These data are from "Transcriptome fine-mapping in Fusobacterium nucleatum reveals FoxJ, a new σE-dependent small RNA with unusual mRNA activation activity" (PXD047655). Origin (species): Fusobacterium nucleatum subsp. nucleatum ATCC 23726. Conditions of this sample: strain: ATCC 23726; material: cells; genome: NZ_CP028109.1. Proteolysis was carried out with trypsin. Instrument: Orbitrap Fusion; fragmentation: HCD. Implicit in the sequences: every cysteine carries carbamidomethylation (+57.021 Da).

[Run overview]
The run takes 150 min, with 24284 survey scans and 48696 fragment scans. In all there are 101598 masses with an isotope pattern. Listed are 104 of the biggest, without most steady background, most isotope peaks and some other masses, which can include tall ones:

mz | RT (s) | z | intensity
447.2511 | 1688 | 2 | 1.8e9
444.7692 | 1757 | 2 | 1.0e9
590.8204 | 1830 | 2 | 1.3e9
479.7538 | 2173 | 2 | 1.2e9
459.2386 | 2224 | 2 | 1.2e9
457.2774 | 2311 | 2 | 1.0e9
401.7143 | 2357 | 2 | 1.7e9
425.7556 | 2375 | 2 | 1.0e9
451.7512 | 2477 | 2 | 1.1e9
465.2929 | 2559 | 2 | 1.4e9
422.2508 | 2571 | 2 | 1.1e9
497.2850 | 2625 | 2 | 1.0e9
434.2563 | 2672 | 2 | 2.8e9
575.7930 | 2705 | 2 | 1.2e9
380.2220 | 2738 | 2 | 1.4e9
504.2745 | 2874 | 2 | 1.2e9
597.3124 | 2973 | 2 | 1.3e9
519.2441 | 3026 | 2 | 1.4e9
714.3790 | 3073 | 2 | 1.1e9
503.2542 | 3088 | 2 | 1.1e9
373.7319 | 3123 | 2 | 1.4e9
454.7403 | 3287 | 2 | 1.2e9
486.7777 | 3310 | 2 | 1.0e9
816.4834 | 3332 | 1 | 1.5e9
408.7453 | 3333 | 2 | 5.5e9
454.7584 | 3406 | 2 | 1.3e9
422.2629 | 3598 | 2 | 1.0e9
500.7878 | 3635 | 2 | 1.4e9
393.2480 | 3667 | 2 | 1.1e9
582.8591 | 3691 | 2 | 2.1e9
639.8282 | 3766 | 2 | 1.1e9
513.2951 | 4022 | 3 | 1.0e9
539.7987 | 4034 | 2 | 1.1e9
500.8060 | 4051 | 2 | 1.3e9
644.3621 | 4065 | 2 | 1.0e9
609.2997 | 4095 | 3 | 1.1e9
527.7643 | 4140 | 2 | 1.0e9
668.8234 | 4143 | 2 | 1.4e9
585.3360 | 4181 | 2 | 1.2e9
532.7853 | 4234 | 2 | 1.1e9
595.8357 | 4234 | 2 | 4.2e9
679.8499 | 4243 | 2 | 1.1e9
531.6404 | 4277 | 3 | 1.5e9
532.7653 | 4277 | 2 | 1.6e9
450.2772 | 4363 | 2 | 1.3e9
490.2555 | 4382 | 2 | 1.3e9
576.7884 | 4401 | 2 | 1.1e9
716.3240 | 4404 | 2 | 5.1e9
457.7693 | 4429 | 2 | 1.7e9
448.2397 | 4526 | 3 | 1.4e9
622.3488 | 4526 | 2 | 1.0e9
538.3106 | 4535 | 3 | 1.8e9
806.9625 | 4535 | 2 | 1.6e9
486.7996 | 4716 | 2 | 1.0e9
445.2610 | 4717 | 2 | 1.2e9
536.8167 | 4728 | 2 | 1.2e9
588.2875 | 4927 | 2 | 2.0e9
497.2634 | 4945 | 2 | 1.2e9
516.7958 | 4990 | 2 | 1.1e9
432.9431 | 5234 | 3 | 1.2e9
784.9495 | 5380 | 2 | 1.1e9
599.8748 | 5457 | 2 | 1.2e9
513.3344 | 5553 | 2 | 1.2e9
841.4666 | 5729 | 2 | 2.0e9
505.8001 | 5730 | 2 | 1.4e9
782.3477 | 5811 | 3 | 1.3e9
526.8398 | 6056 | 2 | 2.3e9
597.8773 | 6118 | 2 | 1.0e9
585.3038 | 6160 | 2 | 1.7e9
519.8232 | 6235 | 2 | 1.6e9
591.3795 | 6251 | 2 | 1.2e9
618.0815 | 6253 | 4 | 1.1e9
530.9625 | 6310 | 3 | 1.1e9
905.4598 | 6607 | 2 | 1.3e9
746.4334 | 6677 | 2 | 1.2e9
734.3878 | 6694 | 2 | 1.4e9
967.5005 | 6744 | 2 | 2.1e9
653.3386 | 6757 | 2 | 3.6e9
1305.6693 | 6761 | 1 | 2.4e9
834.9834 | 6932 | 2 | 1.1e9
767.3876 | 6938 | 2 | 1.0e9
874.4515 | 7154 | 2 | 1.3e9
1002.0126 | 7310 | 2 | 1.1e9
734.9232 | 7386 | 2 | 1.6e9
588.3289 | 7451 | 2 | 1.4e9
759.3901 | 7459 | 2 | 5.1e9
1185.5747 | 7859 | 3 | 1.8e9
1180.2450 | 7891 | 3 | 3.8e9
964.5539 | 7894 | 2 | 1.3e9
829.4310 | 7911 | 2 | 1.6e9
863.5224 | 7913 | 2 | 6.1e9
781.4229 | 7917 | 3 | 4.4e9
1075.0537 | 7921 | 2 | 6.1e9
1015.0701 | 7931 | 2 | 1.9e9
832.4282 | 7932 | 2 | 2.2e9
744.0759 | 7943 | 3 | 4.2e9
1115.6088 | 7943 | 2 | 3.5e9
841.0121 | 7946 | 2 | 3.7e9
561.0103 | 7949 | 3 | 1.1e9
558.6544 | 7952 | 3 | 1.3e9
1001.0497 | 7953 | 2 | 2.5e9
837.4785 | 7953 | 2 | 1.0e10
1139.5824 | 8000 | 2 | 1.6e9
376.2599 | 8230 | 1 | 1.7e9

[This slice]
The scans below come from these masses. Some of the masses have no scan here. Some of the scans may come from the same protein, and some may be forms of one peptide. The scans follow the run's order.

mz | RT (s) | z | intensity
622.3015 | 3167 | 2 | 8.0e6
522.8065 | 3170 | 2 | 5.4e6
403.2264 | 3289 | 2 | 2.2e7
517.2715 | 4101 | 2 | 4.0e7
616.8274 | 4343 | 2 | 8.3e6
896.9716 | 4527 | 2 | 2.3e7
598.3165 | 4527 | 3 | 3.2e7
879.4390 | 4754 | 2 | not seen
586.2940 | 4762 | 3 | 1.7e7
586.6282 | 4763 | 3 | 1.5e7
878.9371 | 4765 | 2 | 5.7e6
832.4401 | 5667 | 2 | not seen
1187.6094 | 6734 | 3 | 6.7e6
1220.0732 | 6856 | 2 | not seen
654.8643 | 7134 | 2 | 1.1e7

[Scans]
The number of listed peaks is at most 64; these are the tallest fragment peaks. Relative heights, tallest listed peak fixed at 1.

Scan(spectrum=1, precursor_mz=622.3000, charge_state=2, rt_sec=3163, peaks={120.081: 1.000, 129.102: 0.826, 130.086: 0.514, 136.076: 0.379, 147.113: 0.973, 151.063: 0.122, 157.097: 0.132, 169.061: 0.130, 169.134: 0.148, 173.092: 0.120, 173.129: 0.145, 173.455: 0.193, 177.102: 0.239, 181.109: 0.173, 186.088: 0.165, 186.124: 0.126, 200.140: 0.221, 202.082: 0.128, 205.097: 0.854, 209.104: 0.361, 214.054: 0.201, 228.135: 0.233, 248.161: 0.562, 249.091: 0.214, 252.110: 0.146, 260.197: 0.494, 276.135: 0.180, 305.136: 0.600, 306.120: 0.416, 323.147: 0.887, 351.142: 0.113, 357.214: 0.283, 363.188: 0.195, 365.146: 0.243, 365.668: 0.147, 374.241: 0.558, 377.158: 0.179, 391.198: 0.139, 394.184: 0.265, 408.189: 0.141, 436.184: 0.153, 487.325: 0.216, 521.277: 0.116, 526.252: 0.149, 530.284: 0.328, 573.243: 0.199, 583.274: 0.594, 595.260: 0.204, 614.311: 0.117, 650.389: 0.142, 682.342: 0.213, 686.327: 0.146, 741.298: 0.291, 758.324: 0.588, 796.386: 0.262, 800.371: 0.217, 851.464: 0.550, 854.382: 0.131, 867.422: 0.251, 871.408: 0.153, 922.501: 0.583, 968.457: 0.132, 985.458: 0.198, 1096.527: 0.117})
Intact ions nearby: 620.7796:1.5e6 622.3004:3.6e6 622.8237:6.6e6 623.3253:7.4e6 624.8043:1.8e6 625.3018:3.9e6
Marked peaks: immonium F (120.081), y(1)-18 (129.102), y(1)-17 (130.086), immonium Y (136.076), y(1) (147.113), a(2) (177.102), b(2) (205.097), y(2) (248.161), b(3) (276.135), y(3) (363.188), y(4) (526.252), y(5) (583.274), y(6) (682.342), y(7) (796.386), y(8) (867.422), y(11) (1096.527)
Candidate: FGATANVGYDTK - 99%
Probably co-isolated: ANHASNYLNLK [z=2] - b(2) (186.088), y(2) (260.197), b(3) (323.147), y(3) (374.241), b(4) (394.184), y(4) (487.325), b(6) (595.260), y(5) (650.389), b(7) (758.324), y(7) (851.464), b(8) (871.408), y(8) (922.501)

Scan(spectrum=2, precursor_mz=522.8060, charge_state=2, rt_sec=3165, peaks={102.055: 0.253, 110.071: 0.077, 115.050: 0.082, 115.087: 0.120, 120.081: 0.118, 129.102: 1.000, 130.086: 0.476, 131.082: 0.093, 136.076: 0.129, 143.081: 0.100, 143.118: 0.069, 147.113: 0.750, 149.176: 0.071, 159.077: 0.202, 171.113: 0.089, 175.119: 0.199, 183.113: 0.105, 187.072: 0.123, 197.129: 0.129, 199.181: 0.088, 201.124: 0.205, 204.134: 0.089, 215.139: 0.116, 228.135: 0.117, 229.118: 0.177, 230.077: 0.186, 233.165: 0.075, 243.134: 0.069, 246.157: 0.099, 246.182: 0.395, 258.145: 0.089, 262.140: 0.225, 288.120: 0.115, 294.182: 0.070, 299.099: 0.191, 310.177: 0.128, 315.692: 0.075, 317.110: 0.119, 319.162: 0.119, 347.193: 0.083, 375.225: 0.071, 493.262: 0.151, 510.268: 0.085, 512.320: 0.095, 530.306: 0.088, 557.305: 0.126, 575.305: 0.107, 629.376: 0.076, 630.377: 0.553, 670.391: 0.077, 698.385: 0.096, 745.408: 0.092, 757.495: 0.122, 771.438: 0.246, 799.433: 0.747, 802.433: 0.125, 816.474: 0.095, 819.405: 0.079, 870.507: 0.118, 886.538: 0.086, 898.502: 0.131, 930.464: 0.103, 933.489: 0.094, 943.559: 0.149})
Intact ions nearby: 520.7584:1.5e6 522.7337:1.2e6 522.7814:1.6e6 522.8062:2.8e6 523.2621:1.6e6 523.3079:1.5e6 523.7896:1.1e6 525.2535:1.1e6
Marked peaks: immonium E (102.055), y(1)-18 (129.102), y(1)-17 (130.086), a(2) (131.082), y(1) (147.113), b(2) (159.077), y(2) (246.182), b(3) (288.120), y(3) (375.225), internal-EIRL (512.320), b(5) (557.305), b(6) (670.391), y(6) (757.495), a(7) (771.438), b(7) (799.433), a(8) (870.507), y(7) (886.538), b(8) (898.502), y(8) (943.559)
Candidate: TGEIRLEVK - 99%

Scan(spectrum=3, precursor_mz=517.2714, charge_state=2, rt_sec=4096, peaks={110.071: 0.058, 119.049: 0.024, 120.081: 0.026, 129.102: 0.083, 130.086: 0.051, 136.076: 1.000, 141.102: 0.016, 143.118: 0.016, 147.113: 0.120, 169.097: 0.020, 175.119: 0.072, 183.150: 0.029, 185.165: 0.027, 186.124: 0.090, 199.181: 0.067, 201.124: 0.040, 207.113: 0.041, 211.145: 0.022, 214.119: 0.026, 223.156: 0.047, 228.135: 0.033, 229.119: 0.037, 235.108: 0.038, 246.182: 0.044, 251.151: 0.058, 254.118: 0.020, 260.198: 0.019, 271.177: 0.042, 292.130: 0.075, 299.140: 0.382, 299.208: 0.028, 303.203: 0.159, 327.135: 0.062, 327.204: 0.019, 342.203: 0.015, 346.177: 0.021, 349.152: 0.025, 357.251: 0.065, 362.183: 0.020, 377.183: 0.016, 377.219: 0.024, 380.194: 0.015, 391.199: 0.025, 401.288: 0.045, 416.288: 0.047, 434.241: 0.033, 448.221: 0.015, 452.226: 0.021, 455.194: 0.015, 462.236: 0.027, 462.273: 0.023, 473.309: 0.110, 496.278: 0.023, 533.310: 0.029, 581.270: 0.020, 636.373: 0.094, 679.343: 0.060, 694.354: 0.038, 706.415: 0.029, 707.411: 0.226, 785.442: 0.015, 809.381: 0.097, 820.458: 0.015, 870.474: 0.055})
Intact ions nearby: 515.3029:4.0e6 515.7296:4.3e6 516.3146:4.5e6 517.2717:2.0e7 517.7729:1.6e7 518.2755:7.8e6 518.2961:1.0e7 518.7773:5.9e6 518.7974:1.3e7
Marked peaks: y(1)-18 (129.102), y(1)-17 (130.086), immonium Y (136.076), y(1) (147.113), internal-YA-28 (207.113), internal-GIG (228.135), internal-YA (235.108), y(2) (246.182), internal-AYG (292.130), a(2) (299.140), y(3) (303.203), b(2) (327.135), internal-GIGV (327.204), internal-YGIG (391.199), y(4) (416.288), internal-YAYG (455.194), y(5) (473.309), y(6) (636.373), y(7) (707.411), y(8) (870.474)
Candidate: YYAYGIGVK - 99%

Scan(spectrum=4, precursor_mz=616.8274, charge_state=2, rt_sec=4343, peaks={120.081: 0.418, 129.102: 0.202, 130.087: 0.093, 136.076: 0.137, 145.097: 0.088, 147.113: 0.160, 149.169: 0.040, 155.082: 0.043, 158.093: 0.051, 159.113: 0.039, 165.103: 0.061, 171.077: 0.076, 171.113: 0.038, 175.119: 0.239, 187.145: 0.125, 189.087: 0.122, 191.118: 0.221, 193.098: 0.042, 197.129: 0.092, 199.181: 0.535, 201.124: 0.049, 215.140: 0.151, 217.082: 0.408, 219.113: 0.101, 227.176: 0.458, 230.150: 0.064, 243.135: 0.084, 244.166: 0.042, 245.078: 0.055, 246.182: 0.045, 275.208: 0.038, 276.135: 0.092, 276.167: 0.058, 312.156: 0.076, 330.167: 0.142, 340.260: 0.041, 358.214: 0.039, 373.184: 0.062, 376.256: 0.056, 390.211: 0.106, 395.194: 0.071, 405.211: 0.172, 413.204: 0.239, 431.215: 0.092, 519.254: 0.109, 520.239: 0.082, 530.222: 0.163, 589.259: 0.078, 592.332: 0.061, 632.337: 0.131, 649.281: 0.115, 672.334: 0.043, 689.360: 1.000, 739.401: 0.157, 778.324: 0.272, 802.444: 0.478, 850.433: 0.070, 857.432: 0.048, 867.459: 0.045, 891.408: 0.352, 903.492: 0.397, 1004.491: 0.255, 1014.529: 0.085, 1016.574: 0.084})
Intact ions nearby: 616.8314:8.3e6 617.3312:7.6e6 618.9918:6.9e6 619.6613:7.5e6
Marked peaks: y(1)-17 (158.093), internal-IG (171.113), y(1) (175.119), internal-LT-28 (187.145), a(2) (189.087), internal-LT-18 (197.129), internal-LT (215.140), b(2) (217.082), internal-LE (243.135), y(2) (276.167), b(3)-18 (312.156), b(3) (330.167), y(3)-17 (373.184), y(3) (390.211), b(4)-18 (413.204), b(4) (431.215), y(4) (519.254), y(5) (632.337), y(6)-17 (672.334), y(6) (689.360), y(7) (802.444), y(8) (903.492), y(9) (1016.574)
Candidate: TDLTIGLENTR - 99%

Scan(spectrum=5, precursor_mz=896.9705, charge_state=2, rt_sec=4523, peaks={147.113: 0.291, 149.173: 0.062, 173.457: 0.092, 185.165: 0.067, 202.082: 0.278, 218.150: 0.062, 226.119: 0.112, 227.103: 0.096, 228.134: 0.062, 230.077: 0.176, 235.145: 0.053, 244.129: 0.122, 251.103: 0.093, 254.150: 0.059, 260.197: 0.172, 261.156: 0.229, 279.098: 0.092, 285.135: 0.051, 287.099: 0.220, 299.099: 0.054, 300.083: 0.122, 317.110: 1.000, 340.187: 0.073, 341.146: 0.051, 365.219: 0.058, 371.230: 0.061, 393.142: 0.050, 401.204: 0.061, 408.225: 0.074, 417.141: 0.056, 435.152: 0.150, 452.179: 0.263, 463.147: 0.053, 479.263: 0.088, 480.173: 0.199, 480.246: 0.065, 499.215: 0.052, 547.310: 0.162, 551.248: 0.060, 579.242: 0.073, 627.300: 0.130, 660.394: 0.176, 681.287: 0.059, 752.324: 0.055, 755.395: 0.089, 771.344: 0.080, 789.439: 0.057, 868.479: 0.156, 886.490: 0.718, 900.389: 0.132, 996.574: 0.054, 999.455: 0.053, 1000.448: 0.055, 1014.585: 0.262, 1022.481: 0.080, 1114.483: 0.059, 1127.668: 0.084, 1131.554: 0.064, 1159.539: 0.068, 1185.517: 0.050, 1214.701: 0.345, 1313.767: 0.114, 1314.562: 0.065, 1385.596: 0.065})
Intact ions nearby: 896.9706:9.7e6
Marked peaks: y(1) (147.113), b(2) (202.082), internal-PE (227.103), internal-DY-28 (251.103), y(2) (260.197), internal-DY (279.098), b(3)-18 (299.099), b(3)-17 (300.083), b(3) (317.110), internal-PEI (340.187), y(3)-18 (371.230), internal-NDY (393.142), internal-EIGT (401.204), a(4) (452.179), b(4)-17 (463.147), b(4) (480.173), y(5) (547.310), a(5) (551.248), b(5) (579.242), internal-PEIGTE (627.300), y(6) (660.394), y(7) (789.439), y(8)-18 (868.479), y(8) (886.490), y(9)-18 (996.574), y(9) (1014.585), y(10) (1127.668), y(11) (1214.701), y(12) (1313.767)
Candidate: SNDYVSIKPEIGTELK - 99%
Probably co-isolated: DNGVTFHEVDAEAFNK [z=2] - b(2) (230.077), y(2) (261.156), b(3) (287.099), y(3) (408.225), y(4) (479.263), b(7) (771.344), b(8) (900.389), b(9) (999.455), y(9) (1022.481), b(10) (1114.483), y(10) (1159.539), b(11) (1185.517), b(12) (1314.562), b(13) (1385.596)

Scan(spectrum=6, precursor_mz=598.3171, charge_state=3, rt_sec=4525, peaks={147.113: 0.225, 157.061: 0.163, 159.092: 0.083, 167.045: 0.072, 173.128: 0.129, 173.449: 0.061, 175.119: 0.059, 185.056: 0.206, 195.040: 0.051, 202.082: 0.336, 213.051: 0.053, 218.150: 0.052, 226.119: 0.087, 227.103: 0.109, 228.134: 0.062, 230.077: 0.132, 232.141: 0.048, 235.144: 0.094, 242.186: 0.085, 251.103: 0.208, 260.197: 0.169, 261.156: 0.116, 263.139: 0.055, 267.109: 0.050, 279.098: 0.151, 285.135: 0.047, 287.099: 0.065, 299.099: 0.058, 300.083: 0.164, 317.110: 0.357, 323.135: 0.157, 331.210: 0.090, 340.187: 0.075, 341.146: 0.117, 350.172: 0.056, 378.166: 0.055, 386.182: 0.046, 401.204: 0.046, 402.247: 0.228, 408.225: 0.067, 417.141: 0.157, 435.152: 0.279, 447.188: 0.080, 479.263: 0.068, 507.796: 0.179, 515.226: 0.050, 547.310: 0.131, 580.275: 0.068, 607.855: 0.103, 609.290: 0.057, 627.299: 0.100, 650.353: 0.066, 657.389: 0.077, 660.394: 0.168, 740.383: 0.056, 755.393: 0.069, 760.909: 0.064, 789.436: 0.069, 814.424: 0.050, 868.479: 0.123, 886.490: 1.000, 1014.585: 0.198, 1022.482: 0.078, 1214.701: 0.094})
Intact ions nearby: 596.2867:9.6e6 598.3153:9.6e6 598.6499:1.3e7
The same neutral mass as scan 5, in a different charge state and at about the same time. The peaks in common include scan 5's y(1), y(2), y(5), y(6), y(7), y(8), y(9) and y(11).
Marked peaks: y(1) (147.113), b(2)-17 (185.056), b(2) (202.082), internal-PE (227.103), internal-YV-28 (235.144), y(2)-18 (242.186), internal-DY-28 (251.103), y(2) (260.197), internal-YV (263.139), internal-DY (279.098), b(3)-18 (299.099), b(3)-17 (300.083), b(3) (317.110), internal-PEI (340.187), internal-YVS (350.172), internal-DYV (378.166), internal-EIGT (401.204), y(9)(2+) (507.796), y(5) (547.310), y(11)(2+) (607.855), internal-PEIGTE (627.299), y(12)(2+) (657.389), y(6) (660.394), y(7) (789.436), y(8)-18 (868.479), y(8) (886.490), y(9) (1014.585), y(11) (1214.701)
Candidate: SNDYVSIKPEIGTELK - 99%
Probably co-isolated: DNGVTFHEVDAEAFNK [z=3] - b(2) (230.077), y(2) (261.156), b(3) (287.099), y(3) (408.225), y(4) (479.263), y(9) (1022.482)

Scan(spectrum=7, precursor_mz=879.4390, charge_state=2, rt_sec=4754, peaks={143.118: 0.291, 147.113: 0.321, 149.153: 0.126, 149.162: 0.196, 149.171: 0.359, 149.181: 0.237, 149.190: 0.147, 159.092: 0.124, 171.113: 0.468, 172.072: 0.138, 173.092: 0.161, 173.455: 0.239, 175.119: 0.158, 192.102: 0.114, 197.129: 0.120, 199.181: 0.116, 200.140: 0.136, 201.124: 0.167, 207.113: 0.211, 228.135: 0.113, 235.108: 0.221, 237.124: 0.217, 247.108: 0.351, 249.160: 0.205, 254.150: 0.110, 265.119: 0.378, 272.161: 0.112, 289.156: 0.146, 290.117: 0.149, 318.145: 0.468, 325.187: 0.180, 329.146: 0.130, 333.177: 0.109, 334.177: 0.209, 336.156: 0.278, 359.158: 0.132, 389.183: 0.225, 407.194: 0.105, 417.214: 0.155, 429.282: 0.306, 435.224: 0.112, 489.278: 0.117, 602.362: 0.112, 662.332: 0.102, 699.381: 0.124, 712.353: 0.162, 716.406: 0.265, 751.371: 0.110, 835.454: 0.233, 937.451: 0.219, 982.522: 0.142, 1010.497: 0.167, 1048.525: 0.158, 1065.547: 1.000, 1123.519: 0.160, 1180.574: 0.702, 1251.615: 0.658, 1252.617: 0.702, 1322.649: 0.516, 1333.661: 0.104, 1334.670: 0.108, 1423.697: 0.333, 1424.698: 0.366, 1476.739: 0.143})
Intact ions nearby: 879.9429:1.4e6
Marked peaks: a(2) (143.118), y(1) (147.113), immonium W (159.092), b(2) (171.113), internal-TA (173.092), internal-NL-28 (200.140), internal-AY-28 (207.113), internal-NL (228.135), internal-AY (235.108), internal-YT-28 (237.124), internal-YT-18 (247.108), internal-YT (265.119), internal-AYT-18 (318.145), y(3) (333.177), b(3) (334.177), internal-AYT (336.156), internal-TAAD (359.158), internal-AYTA (407.194), b(4)-18 (417.214), b(4) (435.224), y(4) (489.278), y(5) (602.362), y(6)-17 (699.381), y(12)(2+) (712.353), y(6) (716.406), y(8)-17 (1048.525), y(8) (1065.547), y(9) (1180.574), y(10) (1251.615), y(10) 13C (1252.617), y(11) (1322.649), y(12) (1423.697), b(12) (1424.698)
Candidate: VAYTAADWYNLRGEK isolated at M+1 - 99%

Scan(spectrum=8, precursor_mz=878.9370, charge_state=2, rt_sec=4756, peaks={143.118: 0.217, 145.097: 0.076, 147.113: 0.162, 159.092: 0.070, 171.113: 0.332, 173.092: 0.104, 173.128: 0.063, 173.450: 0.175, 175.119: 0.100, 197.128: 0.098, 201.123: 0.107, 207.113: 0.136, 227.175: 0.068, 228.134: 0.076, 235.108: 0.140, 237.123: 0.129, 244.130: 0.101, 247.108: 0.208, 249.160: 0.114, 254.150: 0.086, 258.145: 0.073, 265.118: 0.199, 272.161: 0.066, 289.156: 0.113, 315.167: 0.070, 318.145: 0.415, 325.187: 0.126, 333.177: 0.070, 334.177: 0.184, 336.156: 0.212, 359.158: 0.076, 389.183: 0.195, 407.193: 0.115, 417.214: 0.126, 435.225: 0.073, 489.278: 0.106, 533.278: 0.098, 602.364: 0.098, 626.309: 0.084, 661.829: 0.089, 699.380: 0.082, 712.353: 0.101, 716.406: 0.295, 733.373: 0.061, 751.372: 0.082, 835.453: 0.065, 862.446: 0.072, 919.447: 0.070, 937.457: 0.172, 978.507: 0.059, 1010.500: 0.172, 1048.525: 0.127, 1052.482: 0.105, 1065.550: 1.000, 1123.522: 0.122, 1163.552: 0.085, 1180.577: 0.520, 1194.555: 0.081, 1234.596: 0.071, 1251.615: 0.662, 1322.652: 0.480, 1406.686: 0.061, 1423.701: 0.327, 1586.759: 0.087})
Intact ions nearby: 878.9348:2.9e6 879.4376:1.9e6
Marked peaks: a(2) (143.118), internal-TA-28 (145.097), y(1) (147.113), immonium W (159.092), b(2) (171.113), internal-TA (173.092), internal-AY-28 (207.113), internal-NL (228.134), internal-AY (235.108), internal-YT-28 (237.123), internal-TAA (244.130), internal-YT-18 (247.108), y(2)-18 (258.145), internal-YT (265.118), y(3)-18 (315.167), internal-AYT-18 (318.145), y(3) (333.177), b(3) (334.177), internal-AYT (336.156), internal-TAAD (359.158), internal-AYTA (407.193), b(4)-18 (417.214), b(4) (435.225), y(4) (489.278), y(8)(2+) (533.278), y(5) (602.364), y(10)(2+) (626.309), y(11)(2+) (661.829), y(6)-17 (699.380), y(12)(2+) (712.353), y(6) (716.406), y(7)-17 (862.446), y(8)-17 (1048.525), y(8) (1065.550), y(9)-17 (1163.552), y(9) (1180.577), y(10)-17 (1234.596), y(10) (1251.615), y(11) (1322.652), b(12)-18 (1406.686), y(12) (1423.701), y(13) (1586.759)
Candidate: VAYTAADWYNLRGEK - 99%

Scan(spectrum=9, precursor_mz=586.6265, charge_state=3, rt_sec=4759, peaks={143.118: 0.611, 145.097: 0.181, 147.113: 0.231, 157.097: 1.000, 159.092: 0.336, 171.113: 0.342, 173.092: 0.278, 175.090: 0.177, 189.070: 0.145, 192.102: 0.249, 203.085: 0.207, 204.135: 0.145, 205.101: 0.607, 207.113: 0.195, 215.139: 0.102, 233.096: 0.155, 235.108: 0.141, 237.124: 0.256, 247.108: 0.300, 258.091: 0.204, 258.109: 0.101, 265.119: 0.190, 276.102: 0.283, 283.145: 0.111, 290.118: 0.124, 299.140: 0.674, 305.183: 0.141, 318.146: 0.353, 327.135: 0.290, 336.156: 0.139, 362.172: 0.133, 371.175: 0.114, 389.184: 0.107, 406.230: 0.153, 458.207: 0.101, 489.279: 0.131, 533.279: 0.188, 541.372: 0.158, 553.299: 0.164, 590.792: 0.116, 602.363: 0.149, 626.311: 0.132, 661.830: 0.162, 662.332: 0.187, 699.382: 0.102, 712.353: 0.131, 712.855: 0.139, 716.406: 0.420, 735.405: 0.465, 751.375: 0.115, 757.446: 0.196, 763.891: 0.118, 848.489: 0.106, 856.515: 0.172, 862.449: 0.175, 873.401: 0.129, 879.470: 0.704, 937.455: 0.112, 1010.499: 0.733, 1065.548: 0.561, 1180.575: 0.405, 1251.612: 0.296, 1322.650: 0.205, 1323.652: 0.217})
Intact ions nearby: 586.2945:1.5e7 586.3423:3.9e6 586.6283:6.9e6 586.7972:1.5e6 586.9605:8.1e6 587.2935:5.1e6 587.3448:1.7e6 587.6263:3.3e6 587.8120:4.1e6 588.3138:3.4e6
Marked peaks: a(2) (143.118), y(1) (147.113), immonium W (159.092), b(2) (171.113), internal-AAD (258.109), internal-AYT-18 (318.146), internal-AYT (336.156), y(4) (489.279), y(8)(2+) (533.279), y(9)(2+) (590.792), y(5) (602.363), y(10)(2+) (626.311), y(11)(2+) (661.830), y(11)(2+) 13C (662.332), y(6)-17 (699.382), y(12)(2+) (712.353), b(12)(2+) (712.855), y(6) (716.406), y(7)-17 (862.449), y(7) (879.470), y(8) (1065.548), y(9) (1180.575), y(10) (1251.612), y(11) (1322.650), y(11) 13C (1323.652)
Candidate: VAYTAADWYNLRGEK isolated at M+1 - 99%

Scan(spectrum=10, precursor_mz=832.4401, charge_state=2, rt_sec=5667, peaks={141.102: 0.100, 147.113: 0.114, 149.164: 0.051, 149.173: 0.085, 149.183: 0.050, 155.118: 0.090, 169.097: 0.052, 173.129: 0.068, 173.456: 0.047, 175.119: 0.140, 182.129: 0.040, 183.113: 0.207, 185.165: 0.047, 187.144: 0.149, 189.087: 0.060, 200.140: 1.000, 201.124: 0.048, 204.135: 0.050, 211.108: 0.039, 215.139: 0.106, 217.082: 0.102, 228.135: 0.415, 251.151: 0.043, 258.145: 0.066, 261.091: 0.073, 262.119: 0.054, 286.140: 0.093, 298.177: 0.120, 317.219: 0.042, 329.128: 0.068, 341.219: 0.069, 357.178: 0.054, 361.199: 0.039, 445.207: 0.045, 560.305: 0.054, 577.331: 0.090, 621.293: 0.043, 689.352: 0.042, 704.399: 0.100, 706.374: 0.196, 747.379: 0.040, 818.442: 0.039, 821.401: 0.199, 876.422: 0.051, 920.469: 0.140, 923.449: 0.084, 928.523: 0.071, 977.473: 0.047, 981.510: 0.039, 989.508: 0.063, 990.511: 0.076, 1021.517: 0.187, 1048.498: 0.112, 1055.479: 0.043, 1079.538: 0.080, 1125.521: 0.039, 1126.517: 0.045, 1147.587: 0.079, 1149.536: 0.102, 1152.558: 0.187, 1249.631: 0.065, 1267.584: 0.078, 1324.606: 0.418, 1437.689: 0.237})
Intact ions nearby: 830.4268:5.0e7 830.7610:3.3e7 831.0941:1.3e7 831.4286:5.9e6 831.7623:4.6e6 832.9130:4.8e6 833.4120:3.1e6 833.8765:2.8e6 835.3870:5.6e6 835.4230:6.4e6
Marked peaks: y(1) (147.113), a(2) (187.144), y(2) (204.135), b(2) (215.139), b(3)-18 (298.177), y(3) (317.219), y(5) (560.305), y(6) (689.352), y(8) (923.449), y(10) (1079.538)
Candidate: TLTVGLGVAYENELGK - 90%

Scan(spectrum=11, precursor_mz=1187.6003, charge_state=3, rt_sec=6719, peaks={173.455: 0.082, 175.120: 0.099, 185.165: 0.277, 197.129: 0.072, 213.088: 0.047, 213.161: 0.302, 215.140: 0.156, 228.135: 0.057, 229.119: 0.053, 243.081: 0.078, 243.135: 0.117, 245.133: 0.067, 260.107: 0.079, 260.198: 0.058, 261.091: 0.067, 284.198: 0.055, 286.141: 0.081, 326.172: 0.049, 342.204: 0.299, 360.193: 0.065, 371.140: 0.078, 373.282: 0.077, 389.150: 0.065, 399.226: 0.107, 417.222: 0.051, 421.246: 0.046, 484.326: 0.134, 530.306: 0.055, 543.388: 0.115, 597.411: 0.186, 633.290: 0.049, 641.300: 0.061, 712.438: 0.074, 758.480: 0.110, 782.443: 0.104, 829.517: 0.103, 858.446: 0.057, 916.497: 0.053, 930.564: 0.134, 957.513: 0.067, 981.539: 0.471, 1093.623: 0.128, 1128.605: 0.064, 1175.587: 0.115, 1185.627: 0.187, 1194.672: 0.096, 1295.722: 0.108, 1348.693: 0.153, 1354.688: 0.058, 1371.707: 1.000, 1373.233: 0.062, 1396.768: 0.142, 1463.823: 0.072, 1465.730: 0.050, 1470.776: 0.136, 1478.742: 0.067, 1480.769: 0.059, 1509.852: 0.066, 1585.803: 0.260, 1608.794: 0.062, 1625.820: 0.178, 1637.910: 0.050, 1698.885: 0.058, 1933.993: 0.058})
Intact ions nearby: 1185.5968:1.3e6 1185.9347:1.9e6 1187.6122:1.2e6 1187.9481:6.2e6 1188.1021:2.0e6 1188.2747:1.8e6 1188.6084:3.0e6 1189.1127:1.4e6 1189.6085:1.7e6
Marked peaks: -
Candidate: unidentified
Seems to contain ions of: LVEMQSEGGAAGTVHGSLEAGALTTTYTASQGLLLK [z=3] - b(2) (213.161), y(2) (260.198), b(3) (342.204), y(3) (373.282), y(5) (543.388), y(7) (758.480), y(8) (829.517), y(9) (930.564), y(10) (1093.623), y(11) (1194.672), y(12) (1295.722), y(13) (1396.768), y(14) (1509.852), y(16) (1637.910)

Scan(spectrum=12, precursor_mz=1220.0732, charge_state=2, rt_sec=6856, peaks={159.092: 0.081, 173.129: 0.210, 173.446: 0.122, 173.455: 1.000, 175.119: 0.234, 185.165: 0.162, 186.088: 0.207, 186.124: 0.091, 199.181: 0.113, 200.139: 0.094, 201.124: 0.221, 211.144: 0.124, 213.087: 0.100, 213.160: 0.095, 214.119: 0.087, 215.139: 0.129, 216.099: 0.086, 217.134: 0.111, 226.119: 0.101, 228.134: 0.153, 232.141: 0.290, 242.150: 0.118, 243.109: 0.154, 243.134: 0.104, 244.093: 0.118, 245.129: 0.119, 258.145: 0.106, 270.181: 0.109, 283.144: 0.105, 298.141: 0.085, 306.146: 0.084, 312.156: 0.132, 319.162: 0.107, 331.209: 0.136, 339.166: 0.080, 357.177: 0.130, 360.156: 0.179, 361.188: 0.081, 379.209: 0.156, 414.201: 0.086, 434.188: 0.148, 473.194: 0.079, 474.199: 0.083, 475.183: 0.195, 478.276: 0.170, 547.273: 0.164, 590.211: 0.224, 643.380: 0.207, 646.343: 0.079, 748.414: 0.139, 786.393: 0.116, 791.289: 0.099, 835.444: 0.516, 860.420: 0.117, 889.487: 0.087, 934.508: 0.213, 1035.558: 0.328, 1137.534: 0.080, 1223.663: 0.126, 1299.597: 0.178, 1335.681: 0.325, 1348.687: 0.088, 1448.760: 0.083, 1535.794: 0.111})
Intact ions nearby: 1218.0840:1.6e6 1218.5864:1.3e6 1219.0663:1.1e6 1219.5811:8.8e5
Marked peaks: immonium W (159.092), a(2) (173.129), y(1) (175.119), b(2) (201.124), y(2) (232.141), a(3) (270.181), y(3) (331.209), internal-PFD (360.156), internal-NVF (361.188), internal-PFDD (475.183), y(4) (478.276), internal-PFDDD (590.211), y(7) (748.414), y(8) (835.444), y(9) (934.508), y(10) (1035.558), y(12) (1335.681), y(13) (1448.760), y(14) (1535.794)
Candidate: SIPFDDDNSLNWTVSGNVFVGR - 90%

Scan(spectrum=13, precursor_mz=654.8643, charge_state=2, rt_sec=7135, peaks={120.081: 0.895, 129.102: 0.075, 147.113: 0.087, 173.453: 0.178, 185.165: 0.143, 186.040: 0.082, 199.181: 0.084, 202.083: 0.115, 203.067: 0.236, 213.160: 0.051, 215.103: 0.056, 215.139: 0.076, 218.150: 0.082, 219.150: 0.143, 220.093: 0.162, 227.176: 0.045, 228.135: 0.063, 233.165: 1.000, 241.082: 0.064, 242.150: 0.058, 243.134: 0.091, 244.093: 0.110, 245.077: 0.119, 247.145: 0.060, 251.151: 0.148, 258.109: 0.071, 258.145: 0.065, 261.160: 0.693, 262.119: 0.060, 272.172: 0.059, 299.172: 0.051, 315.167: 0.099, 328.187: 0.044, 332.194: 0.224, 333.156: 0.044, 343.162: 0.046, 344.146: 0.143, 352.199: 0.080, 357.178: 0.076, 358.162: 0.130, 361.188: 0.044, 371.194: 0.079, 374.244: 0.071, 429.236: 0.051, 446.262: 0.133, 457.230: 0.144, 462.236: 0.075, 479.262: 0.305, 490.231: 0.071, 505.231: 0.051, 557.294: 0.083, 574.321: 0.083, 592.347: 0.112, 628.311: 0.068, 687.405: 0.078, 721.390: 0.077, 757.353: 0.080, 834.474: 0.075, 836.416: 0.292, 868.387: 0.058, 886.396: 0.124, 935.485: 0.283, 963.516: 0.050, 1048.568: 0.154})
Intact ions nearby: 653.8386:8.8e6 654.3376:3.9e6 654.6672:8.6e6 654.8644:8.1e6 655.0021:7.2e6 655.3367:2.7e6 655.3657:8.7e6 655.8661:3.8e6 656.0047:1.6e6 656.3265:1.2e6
Marked peaks: immonium F (120.081), y(1)-18 (129.102), y(1) (147.113), internal-IV-28 (185.165), internal-LI-28 (199.181), internal-IV (213.160), internal-VD (215.103), internal-EI-28 (215.139), y(2) (218.150), internal-LI (227.176), a(2) (233.165), internal-EI (243.134), internal-DE (245.077), b(2) (261.160), internal-FN (262.119), y(3)-17 (315.167), internal-IVD (328.187), y(3) (332.194), internal-FNA (333.156), internal-VDE (344.146), internal-DEI (358.162), b(3) (374.244), internal-IVDE (457.230), y(4)-17 (462.236), y(4) (479.262), internal-DEIF (505.231), y(5) (592.347), y(6) (721.390), y(7) (836.416), y(8) (935.485), y(9) (1048.568)
Candidate: FLIVDEIFNAK - 99%
Probably co-isolated: LHTFEEEIEFIQGLEK [z=3] - b(2) (251.151), b(3) (352.199), y(4) (446.262), y(5) (574.321), b(5) (628.311), y(6) (687.405), b(6) (757.353), y(7) (834.474), b(7) (886.396), y(8) (963.516)

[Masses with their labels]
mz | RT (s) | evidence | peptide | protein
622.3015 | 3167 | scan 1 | FGATANVGYDTK | Autotransporter beta-domain protein (D5RBW2)
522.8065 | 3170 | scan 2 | TGEIRLEVK | Autotransporter beta-domain protein (D5RBW2)
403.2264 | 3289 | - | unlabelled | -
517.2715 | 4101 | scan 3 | YYAYGIGVK | Autotransporter beta-domain protein (D5RBW2)
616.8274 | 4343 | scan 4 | TDLTIGLENTR | Autotransporter beta-domain protein (D5RBW2)
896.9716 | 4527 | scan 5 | SNDYVSIKPEIGTELK | Autotransporter beta-domain protein (D5RBW2)
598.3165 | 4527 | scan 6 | SNDYVSIKPEIGTELK | Autotransporter beta-domain protein (D5RBW2)
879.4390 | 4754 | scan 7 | VAYTAADWYNLRGEK isolated at M+1 | Autotransporter beta-domain protein (D5RBW2)
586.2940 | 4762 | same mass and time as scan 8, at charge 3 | VAYTAADWYNLRGEK | Autotransporter beta-domain protein (D5RBW2)
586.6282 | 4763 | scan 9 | VAYTAADWYNLRGEK isolated at M+1 | Autotransporter beta-domain protein (D5RBW2)
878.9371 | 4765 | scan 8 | VAYTAADWYNLRGEK | Autotransporter beta-domain protein (D5RBW2)
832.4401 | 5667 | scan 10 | TLTVGLGVAYENELGK | Autotransporter beta-domain protein (D5RBW2)
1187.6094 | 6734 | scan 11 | unlabelled | -
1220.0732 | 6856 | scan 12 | SIPFDDDNSLNWTVSGNVFVGR | Autotransporter beta-domain protein (D5RBW2)
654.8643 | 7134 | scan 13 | FLIVDEIFNAK | Autotransporter beta-domain protein (D5RBW2)

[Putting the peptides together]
- Scans 1, 2, 3, 4, 5, 6, 7, 8, 9, 10, 12 and 13: 9 peptides of Autotransporter beta-domain protein (HMPREF0397_0697, D5RBW2). These scans cover residues 2012-2033, 2040-2050, 2053-2061, 2096-2120, 2130-2145, 2155-2169 and 2178-2200 of its 2214 residues.